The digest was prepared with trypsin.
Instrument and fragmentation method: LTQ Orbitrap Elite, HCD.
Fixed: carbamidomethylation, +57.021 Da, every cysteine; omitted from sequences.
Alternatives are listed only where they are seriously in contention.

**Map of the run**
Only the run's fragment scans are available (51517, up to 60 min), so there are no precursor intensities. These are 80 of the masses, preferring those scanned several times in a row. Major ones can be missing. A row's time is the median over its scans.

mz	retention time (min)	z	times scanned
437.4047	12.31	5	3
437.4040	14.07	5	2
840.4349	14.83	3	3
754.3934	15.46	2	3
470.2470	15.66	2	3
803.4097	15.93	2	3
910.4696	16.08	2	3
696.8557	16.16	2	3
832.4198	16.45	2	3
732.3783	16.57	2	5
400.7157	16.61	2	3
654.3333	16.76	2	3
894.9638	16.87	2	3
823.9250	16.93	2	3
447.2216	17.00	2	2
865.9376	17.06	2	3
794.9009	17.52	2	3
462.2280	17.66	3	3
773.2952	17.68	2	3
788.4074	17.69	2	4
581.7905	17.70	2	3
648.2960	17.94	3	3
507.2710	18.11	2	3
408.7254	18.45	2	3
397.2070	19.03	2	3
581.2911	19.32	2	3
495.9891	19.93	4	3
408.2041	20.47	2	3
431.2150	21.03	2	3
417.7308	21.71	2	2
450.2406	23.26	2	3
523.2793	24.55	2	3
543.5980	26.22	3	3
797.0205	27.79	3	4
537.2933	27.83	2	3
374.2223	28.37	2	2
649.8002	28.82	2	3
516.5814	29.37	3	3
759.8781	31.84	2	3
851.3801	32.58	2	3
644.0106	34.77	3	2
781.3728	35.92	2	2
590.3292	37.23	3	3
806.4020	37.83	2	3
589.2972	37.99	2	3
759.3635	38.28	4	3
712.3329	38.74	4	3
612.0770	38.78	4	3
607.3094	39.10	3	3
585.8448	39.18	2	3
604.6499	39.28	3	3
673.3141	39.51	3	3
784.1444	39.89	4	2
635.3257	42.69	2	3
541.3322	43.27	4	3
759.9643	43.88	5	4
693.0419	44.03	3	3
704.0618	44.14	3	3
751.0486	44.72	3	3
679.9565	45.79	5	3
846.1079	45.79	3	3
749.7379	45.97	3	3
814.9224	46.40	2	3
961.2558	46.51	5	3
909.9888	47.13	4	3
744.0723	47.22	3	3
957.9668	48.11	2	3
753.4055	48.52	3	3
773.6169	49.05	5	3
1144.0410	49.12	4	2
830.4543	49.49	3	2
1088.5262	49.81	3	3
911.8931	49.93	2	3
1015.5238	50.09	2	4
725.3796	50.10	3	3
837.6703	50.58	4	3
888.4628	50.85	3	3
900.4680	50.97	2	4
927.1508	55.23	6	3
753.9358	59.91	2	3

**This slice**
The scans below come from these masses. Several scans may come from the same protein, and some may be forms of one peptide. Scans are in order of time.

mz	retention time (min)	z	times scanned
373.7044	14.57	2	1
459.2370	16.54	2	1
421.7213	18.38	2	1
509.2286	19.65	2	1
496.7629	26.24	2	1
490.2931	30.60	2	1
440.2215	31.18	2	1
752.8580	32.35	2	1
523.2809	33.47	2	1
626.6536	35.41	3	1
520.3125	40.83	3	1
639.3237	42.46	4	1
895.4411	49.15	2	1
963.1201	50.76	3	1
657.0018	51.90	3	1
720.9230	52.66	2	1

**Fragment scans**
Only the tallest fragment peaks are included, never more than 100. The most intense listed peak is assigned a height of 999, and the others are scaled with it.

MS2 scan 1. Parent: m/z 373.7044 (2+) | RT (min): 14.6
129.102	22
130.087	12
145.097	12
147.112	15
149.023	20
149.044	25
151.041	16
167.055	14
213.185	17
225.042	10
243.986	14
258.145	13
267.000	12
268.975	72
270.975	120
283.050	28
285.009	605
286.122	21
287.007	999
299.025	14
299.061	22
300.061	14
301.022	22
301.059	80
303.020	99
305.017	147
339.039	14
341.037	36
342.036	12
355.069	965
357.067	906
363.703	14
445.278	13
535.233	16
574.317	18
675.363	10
Candidates, best first:
1. ATEGLQK	probable
Peak annotations:
147.112: y1+
445.278: y4+
574.317: y5+
675.363: y6+
129.102: y1-H2O+
130.087: y1-NH3+
258.145: y2-NH3+
145.097: a2+

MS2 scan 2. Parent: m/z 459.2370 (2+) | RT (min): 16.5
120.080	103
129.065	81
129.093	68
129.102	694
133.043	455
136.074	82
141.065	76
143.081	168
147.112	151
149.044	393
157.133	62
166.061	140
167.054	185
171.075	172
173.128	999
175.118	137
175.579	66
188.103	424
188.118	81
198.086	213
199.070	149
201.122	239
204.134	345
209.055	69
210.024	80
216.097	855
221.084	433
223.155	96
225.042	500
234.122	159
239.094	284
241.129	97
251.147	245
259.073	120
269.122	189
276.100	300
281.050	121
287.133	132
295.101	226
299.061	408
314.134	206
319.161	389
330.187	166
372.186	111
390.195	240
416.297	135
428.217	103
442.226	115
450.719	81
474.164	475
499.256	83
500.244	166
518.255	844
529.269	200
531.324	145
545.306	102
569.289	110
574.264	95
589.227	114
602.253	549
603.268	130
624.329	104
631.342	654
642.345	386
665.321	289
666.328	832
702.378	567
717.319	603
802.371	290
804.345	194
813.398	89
Candidates, best first:
1. NTALGAAN[Deamidated]GK	secure
Peak annotations:
147.112: y1+
204.134: y2+
319.161: y3+
390.195: y4+
518.255: y6+
631.342: y7+
702.378: y8+
216.097: b2+
287.133: b3+
129.102: y1-H2O+
372.186: y4-H2O+
198.086: b2-H2O+
199.070: b2-NH3+
269.122: b3-H2O+
188.103: a2+
450.719: precursor-NH3++

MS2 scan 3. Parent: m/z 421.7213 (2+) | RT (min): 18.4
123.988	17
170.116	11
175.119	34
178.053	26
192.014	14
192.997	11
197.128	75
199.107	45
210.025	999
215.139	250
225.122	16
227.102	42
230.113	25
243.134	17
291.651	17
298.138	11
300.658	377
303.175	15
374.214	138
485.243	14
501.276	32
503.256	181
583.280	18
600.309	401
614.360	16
Candidates, best first:
1. ELPEAQR	secure
Peak annotations:
175.119: y1+
303.175: y2+
374.214: y3+
503.256: y4+
600.309: y5+
300.658: y5++
243.134: b2+
485.243: y4-H2O+
583.280: y5-NH3+
291.651: y5-H2O++
225.122: b2-H2O+
215.139: a2+
199.107: PE-CO internal
227.102: PE internal
298.138: PEA internal

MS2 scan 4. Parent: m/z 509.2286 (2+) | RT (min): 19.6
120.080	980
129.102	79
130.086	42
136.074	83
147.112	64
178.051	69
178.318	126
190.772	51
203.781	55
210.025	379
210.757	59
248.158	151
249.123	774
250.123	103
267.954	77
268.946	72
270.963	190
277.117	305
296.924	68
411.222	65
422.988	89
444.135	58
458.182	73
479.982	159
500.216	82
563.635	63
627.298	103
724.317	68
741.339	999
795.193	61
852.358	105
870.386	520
Candidates, best first:
1. FENDTYTK	secure
Peak annotations:
147.112: y1+
248.158: y2+
411.222: y3+
627.298: y5+
741.339: y6+
870.386: y7+
277.117: b2+
129.102: y1-H2O+
130.086: y1-NH3+
724.317: y6-NH3+
852.358: y7-H2O+
249.123: a2+
500.216: precursor-H2O++
120.080: Imm-F
136.074: Imm-Y

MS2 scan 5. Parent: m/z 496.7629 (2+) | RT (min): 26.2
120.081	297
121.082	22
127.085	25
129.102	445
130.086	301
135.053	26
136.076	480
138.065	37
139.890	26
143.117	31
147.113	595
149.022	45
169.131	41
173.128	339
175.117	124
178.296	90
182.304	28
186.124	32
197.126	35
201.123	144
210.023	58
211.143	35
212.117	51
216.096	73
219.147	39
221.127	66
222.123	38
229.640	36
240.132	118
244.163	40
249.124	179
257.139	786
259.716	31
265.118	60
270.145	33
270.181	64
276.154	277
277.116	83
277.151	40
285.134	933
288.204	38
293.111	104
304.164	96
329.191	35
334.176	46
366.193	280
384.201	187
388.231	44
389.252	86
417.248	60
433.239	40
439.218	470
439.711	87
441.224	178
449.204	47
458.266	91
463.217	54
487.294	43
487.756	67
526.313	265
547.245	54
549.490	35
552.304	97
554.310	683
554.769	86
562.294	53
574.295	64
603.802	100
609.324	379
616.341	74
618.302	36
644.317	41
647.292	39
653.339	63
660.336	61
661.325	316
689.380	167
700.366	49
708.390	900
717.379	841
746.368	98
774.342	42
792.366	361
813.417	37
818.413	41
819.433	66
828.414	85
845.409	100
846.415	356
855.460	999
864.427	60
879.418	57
Candidates, best first:
1. HFVGIYEK	secure
Peak annotations:
147.113: y1+
276.154: y2+
439.218: y3+
552.304: y4+
609.324: y5+
708.390: y6+
855.460: y7+
285.134: b2+
384.201: b3+
441.224: b4+
554.310: b5+
717.379: b6+
846.415: b7+
129.102: y1-H2O+
130.086: y1-NH3+
366.193: b3-H2O+
257.139: a2+
526.313: a5+
689.380: a6+
818.413: a7+
487.756: precursor-H2O++
265.118: YE-CO internal
270.181: VGI internal
293.111: YE internal
304.164: FVG internal
334.176: GIY internal
417.248: FVGI internal
463.217: GIYE internal
120.081: Imm-F
136.076: Imm-Y
121.082: Imm-F iso1

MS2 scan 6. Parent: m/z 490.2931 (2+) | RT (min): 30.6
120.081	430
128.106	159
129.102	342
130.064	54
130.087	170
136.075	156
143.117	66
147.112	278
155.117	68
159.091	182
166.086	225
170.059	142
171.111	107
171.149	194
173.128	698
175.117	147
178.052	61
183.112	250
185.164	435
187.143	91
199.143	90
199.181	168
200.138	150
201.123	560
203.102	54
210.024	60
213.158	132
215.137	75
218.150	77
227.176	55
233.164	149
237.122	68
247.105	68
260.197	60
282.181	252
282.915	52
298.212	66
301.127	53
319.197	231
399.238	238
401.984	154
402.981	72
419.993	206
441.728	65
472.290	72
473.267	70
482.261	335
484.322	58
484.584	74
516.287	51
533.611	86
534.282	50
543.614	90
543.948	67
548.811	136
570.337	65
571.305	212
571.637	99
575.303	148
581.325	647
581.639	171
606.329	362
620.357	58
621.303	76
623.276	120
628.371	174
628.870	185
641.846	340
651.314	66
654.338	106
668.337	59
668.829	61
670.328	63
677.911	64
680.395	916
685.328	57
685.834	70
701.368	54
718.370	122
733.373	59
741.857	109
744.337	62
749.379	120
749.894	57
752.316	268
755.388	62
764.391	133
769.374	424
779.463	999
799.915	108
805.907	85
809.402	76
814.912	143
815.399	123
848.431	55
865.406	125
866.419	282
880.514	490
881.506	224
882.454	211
Candidates, best first:
1. VTVVVYTAK	secure
Peak annotations:
147.112: y1+
218.150: y2+
319.197: y3+
482.261: y4+
581.325: y5+
680.395: y6+
779.463: y7+
880.514: y8+
201.123: b2+
129.102: y1-H2O+
130.087: y1-NH3+
200.138: y2-H2O+
183.112: b2-H2O+
282.181: b3-H2O+
173.128: a2+
298.212: VVV internal
136.075: Imm-Y

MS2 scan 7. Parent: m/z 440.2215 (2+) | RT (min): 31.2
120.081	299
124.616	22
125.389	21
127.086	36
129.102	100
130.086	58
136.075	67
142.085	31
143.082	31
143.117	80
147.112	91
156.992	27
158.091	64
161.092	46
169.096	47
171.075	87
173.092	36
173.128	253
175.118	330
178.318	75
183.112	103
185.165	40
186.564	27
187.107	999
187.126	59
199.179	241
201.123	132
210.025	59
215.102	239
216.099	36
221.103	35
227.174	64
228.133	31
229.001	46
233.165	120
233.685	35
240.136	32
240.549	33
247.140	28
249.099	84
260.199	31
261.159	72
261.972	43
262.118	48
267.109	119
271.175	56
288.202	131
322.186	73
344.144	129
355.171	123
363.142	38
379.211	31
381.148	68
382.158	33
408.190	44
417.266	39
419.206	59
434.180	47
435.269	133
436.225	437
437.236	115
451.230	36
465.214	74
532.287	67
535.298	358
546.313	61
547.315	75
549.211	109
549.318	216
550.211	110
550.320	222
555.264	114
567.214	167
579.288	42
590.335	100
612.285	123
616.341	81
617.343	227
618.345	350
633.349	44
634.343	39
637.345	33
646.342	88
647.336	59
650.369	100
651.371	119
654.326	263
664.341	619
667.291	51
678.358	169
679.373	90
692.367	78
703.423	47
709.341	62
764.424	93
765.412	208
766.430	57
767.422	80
Candidates, best first:
1. DVEVGGFR with an M+1 precursor	secure
Peak annotations:
175.118: y1+
322.186: y2+
379.211: y3+
436.225: y4+
535.298: y5+
664.341: y6+
215.102: b2+
344.144: b3+
158.091: y1-NH3+
419.206: y4-NH3+
187.107: a2+
262.118: GGF internal
120.081: Imm-F

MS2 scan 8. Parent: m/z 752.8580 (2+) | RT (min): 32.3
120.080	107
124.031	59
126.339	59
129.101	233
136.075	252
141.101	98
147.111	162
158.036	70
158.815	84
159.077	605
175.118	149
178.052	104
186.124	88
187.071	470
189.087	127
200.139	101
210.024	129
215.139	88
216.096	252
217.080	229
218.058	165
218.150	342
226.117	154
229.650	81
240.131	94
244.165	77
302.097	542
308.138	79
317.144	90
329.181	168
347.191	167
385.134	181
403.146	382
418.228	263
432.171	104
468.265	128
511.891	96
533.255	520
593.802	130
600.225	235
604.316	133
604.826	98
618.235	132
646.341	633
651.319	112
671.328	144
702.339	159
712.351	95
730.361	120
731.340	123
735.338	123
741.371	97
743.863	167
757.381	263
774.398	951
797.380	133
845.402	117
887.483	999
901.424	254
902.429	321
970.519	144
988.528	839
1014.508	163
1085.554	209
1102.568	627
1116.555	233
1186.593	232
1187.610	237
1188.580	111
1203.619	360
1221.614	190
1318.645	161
Candidates, best first:
1. DADTNTLQLDAEAK	secure
Peak annotations:
147.111: y1+
218.150: y2+
347.191: y3+
418.228: y4+
533.255: y5+
646.341: y6+
774.398: y7+
887.483: y8+
988.528: y9+
1102.568: y10+
1203.619: y11+
1318.645: y12+
187.071: b2+
302.097: b3+
403.146: b4+
618.235: b6+
129.101: y1-H2O+
200.139: y2-H2O+
329.181: y3-H2O+
970.519: y9-H2O+
1085.554: y10-NH3+
1186.593: y11-NH3+
593.802: y11-NH3++
651.319: y12-NH3++
385.134: b4-H2O+
600.225: b6-H2O+
159.077: a2+
189.087: DT-CO internal
215.139: TL internal
216.096: TN internal
217.080: DT internal
317.144: TNT internal
432.171: DTNT internal

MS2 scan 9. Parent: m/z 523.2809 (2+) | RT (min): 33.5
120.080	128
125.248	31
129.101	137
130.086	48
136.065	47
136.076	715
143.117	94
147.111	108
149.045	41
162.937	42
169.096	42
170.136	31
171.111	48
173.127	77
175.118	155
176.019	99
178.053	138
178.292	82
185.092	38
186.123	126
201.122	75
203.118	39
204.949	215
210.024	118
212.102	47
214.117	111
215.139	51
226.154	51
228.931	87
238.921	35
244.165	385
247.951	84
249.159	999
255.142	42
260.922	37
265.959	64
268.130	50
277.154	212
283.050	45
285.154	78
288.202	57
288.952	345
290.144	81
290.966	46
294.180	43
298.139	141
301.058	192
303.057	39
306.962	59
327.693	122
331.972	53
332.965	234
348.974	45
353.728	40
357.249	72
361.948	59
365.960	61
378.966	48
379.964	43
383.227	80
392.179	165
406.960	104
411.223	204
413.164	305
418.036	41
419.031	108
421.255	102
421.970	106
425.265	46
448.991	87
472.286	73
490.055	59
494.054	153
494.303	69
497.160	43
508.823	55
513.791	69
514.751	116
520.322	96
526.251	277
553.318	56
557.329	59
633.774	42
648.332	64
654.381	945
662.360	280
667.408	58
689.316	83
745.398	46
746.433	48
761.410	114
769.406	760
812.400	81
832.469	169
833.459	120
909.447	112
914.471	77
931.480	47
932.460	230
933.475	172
Candidates, best first:
1. LYDPAEIPK	secure
Peak annotations:
147.111: y1+
244.165: y2+
357.249: y3+
557.329: y5+
654.381: y6+
327.693: y6++
769.406: y7+
932.460: y8+
277.154: b2+
392.179: b3+
689.316: b6+
129.101: y1-H2O+
130.086: y1-NH3+
226.154: y2-H2O+
914.471: y8-H2O+
249.159: a2+
298.139: PAE internal
411.223: PAEI internal
413.164: DPAE internal
136.076: Imm-Y

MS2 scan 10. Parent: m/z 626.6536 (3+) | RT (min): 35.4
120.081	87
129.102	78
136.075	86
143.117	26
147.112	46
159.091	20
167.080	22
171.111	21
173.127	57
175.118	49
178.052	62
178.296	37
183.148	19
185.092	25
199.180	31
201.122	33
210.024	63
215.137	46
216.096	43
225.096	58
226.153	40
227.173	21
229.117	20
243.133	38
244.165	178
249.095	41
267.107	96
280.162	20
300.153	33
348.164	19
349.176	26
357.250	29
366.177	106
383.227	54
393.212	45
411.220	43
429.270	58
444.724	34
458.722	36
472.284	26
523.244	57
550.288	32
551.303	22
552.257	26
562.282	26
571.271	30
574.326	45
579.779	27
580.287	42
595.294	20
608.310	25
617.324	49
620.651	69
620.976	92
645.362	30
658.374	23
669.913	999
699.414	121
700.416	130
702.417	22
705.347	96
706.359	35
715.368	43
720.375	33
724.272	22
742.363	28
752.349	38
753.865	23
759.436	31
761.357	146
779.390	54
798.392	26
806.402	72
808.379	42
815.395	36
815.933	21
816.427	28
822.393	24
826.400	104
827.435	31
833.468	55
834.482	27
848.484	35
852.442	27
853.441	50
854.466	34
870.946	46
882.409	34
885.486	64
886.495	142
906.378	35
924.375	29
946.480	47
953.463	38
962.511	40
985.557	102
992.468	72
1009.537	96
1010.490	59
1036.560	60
Candidates, best first:
1. HSVNINNHELFTDLPK	secure
Peak annotations:
147.112: y1+
244.165: y2+
357.250: y3+
472.284: y4+
833.468: y7+
962.511: y8+
550.288: y9++
827.435: y14++
870.946: y15++
225.096: b2+
551.303: b5+
779.390: b7+
458.722: b8++
523.244: b9++
579.779: b10++
761.357: b13++
129.102: y1-H2O+
226.153: y2-H2O+
571.271: b10-NH3++
752.349: b13-H2O++
620.651: precursor-H2O+++
620.976: precursor-NH3+++
120.081: Imm-F

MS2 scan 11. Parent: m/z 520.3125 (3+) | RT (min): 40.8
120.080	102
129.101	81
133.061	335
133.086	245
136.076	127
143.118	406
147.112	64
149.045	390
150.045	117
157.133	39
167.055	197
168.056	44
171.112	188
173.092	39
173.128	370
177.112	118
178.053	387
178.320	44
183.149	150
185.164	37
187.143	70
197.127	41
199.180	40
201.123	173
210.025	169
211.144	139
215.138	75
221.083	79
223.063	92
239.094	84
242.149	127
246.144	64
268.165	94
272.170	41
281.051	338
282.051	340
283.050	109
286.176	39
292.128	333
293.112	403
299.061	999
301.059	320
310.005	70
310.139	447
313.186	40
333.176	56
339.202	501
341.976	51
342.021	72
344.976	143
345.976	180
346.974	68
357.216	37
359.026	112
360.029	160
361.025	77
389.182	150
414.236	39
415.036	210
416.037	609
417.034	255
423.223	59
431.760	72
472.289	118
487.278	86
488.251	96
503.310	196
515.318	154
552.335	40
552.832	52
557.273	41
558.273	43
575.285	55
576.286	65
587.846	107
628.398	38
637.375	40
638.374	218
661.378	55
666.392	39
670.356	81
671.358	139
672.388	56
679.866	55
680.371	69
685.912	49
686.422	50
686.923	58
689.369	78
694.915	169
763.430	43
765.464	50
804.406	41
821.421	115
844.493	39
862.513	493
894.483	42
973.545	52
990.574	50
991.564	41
Candidates, best first:
1. AVLTAIQPHLPASLK	secure
Peak annotations:
147.112: y1+
515.318: y5+
628.398: y6+
765.464: y7+
862.513: y8+
431.760: y8++
990.574: y9+
552.335: y10++
587.846: y11++
638.374: y12++
694.915: y13++
171.112: b2+
129.101: y1-H2O+
201.123: y4-NH3++
844.493: y8-H2O+
973.545: y9-NH3+
487.278: y9-NH3++
685.912: y13-H2O++
143.118: a2+
552.832: y10++ iso1

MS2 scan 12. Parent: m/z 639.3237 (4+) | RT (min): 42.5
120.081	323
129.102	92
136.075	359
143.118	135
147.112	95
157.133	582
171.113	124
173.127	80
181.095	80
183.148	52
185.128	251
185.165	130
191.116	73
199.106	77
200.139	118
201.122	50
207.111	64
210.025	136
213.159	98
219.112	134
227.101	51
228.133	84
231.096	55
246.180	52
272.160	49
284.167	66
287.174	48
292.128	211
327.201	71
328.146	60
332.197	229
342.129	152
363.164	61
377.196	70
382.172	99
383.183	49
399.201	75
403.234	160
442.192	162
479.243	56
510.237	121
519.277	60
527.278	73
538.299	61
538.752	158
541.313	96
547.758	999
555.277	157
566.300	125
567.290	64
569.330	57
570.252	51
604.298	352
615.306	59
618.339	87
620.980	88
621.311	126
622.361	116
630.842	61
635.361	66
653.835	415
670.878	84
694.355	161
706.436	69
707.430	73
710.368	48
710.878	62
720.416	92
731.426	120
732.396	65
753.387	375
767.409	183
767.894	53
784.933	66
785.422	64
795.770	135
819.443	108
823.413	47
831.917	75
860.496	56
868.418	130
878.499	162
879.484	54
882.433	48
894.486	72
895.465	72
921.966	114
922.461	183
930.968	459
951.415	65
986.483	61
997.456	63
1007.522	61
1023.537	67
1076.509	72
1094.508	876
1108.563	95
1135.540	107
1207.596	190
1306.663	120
Candidates, best first:
1. ALFAYQPTENIVLPEDPDKEHK	secure
Peak annotations:
147.112: y1+
284.167: y2+
207.111: y3++
541.313: y4+
753.387: y6+
377.196: y6++
868.418: y7+
997.456: y8+
1094.508: y9+
547.758: y9++
1207.596: y10+
604.298: y10++
1306.663: y11+
653.835: y11++
710.368: y12++
831.917: y14++
882.433: y15++
930.968: y16++
620.980: y16+++
185.128: b2+
332.197: b3+
403.234: b4+
566.300: b5+
694.355: b6+
1135.540: b10+
129.102: y1-H2O+
1076.509: y9-H2O+
538.752: y9-H2O++
823.413: y14-NH3++
921.966: y16-H2O++
922.461: y16-NH3++
986.483: y17-NH3++
157.133: a2+
538.299: a5+
171.113: PT-CO internal
181.095: PT-H2O internal
185.165: IV-CO internal
191.116: FA-CO internal
199.106: PT internal
200.139: NI-CO internal
213.159: IV internal
219.112: FA internal
227.101: PE internal
228.133: NI internal
231.096: TE internal
292.128: YQ internal
327.201: NIV internal
342.129: PED internal
363.164: AYQ internal
382.172: FAY internal
442.192: PTEN internal
510.237: FAYQ internal
555.277: PTENI internal
120.081: Imm-F
136.075: Imm-Y
621.311: y16+++ iso1

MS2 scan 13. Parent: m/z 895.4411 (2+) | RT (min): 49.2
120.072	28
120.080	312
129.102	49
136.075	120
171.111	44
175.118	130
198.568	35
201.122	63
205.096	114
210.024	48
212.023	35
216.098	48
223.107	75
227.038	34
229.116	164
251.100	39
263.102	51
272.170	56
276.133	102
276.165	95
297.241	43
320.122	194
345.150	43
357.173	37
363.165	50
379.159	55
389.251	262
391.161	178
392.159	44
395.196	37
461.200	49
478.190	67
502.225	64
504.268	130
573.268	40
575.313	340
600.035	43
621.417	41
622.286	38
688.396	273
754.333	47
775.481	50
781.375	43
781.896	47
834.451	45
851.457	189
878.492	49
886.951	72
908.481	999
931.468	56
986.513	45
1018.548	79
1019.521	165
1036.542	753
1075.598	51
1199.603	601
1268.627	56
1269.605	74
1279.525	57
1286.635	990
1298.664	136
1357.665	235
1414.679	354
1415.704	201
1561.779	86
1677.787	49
Candidates, best first:
1. IDFGASYQGYIADITR	secure
Peak annotations:
175.118: y1+
276.165: y2+
389.251: y3+
504.268: y4+
575.313: y5+
688.396: y6+
851.457: y7+
908.481: y8+
1036.542: y9+
1199.603: y10+
1286.635: y11+
1357.665: y12+
1414.679: y13+
1561.779: y14+
781.375: y14++
229.116: b2+
754.333: b7+
1019.521: y9-NH3+
1268.627: y11-H2O+
1269.605: y11-NH3+
573.268: b6-H2O+
201.122: a2+
205.096: FG internal
216.098: GAS internal
223.107: SY-CO internal
251.100: SY internal
263.102: DF internal
276.133: FGA internal
320.122: DFG internal
363.165: FGAS internal
379.159: SYQ internal
391.161: DFGA internal
120.080: Imm-F
136.075: Imm-Y

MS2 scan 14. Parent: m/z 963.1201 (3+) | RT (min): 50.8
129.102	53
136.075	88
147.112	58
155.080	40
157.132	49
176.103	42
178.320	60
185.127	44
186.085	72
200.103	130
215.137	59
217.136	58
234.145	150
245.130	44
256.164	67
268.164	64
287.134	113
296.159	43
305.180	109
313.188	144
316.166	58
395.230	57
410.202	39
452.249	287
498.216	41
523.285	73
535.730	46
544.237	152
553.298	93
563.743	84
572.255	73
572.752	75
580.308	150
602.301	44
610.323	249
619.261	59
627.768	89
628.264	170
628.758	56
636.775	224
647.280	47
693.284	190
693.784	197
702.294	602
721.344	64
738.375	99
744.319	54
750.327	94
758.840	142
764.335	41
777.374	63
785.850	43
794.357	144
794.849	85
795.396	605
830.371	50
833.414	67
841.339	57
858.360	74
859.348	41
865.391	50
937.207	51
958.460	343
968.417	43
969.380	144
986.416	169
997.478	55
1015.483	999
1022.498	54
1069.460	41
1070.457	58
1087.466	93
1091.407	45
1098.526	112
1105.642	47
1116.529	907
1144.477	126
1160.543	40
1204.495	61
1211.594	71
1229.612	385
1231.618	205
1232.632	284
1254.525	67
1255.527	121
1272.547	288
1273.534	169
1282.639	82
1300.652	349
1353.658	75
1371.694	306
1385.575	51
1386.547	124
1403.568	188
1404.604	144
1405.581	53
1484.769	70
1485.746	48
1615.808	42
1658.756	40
Candidates, best first:
1. QAIDSDNNQTGQMLAALTGYGQGTFASK	secure
Peak annotations:
147.112: y1+
234.145: y2+
305.180: y3+
452.249: y4+
553.298: y5+
610.323: y6+
738.375: y7+
795.396: y8+
958.460: y9+
1015.483: y10+
1116.529: y11+
1229.612: y12+
1300.652: y13+
1371.694: y14+
1484.769: y15+
1615.808: y16+
200.103: b2+
313.188: b3+
744.319: b7+
858.360: b8+
986.416: b9+
1087.466: b10+
1144.477: b11+
1272.547: b12+
1403.568: b13+
1658.756: b16+
129.102: y1-H2O+
721.344: y7-NH3+
997.478: y10-H2O+
1098.526: y11-H2O+
1211.594: y12-H2O+
1282.639: y13-H2O+
1353.658: y14-H2O+
296.159: b3-NH3+
410.202: b4-H2O+
498.216: b5-NH3+
841.339: b8-NH3+
968.417: b9-H2O+
969.380: b9-NH3+
1069.460: b10-H2O+
1254.525: b12-H2O+
1255.527: b12-NH3+
1385.575: b13-H2O+
1386.547: b13-NH3+
157.132: AI-CO internal
185.127: AI internal
186.085: GQ internal
215.137: LT internal
217.136: ML-CO internal
245.130: ML internal
256.164: LAA internal
287.134: QTG internal
316.166: MLA internal
136.075: Imm-Y

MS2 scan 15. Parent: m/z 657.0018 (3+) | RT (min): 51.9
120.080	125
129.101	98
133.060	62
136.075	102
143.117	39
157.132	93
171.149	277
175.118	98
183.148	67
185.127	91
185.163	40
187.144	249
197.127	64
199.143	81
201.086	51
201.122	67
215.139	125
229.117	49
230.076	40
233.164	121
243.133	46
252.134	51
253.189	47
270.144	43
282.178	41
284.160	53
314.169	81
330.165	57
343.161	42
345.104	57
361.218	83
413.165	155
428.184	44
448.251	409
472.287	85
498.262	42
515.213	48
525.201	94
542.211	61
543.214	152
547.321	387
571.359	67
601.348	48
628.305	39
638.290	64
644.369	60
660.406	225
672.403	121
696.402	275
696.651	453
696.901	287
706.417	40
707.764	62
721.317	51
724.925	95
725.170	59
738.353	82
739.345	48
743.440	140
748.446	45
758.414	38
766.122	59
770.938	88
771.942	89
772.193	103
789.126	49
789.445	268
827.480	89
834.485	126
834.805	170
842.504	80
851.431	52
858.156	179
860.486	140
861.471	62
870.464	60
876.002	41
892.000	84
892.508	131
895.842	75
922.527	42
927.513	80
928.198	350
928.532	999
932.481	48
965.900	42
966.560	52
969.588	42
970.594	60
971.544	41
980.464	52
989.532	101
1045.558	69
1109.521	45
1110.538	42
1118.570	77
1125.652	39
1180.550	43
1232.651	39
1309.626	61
Candidates, best first:
1. FIAENYLEEAELVSSVR	secure
Peak annotations:
175.118: y1+
361.218: y3+
448.251: y4+
547.321: y5+
660.406: y6+
789.445: y7+
860.486: y8+
989.532: y9+
1118.570: y10+
738.353: b6+
851.431: b7+
980.464: b8+
1109.521: b9+
1180.550: b10+
721.317: b6-NH3+
233.164: a2+
314.169: IAE internal
120.080: Imm-F
136.075: Imm-Y

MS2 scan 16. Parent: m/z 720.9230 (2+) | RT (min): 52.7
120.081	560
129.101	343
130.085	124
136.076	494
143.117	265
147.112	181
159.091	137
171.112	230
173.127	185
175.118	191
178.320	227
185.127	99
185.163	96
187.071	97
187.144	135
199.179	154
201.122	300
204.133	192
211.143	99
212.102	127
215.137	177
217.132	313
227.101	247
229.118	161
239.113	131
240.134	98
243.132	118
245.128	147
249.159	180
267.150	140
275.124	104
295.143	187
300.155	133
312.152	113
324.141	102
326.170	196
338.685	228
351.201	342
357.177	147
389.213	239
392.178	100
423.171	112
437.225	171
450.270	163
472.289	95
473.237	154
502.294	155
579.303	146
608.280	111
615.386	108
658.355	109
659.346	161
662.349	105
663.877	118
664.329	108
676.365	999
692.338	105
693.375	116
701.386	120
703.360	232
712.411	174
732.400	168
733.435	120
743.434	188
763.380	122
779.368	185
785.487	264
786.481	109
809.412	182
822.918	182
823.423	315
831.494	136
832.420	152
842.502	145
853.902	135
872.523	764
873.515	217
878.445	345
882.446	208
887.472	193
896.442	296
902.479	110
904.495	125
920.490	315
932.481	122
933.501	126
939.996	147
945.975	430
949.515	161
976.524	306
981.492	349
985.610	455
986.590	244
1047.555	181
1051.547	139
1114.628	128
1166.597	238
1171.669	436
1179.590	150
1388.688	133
Candidates, best first:
1. VGLGELSGLLLGGQK	secure
Peak annotations:
147.112: y1+
389.213: y4+
502.294: y5+
615.386: y6+
785.487: y8+
872.523: y9+
985.610: y10+
1114.628: y11+
1171.669: y12+
130.085: y1-NH3+
129.101: a2+
712.411: precursor-NH3++

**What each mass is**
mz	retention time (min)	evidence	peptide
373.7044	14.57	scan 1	ATEGLQK
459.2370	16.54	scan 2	NTALGAAN[Deamidated]GK
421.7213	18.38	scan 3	ELPEAQR
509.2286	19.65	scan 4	FENDTYTK
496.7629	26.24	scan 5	HFVGIYEK
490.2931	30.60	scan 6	VTVVVYTAK
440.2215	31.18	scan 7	DVEVGGFR with an M+1 precursor
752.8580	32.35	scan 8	DADTNTLQLDAEAK
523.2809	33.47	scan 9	LYDPAEIPK
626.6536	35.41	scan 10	HSVNINNHELFTDLPK
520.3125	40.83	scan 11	AVLTAIQPHLPASLK
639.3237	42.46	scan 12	ALFAYQPTENIVLPEDPDKEHK
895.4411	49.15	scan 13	IDFGASYQGYIADITR
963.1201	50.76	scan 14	QAIDSDNNQTGQMLAALTGYGQGTFASK
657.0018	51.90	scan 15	FIAENYLEEAELVSSVR
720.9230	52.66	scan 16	VGLGELSGLLLGGQK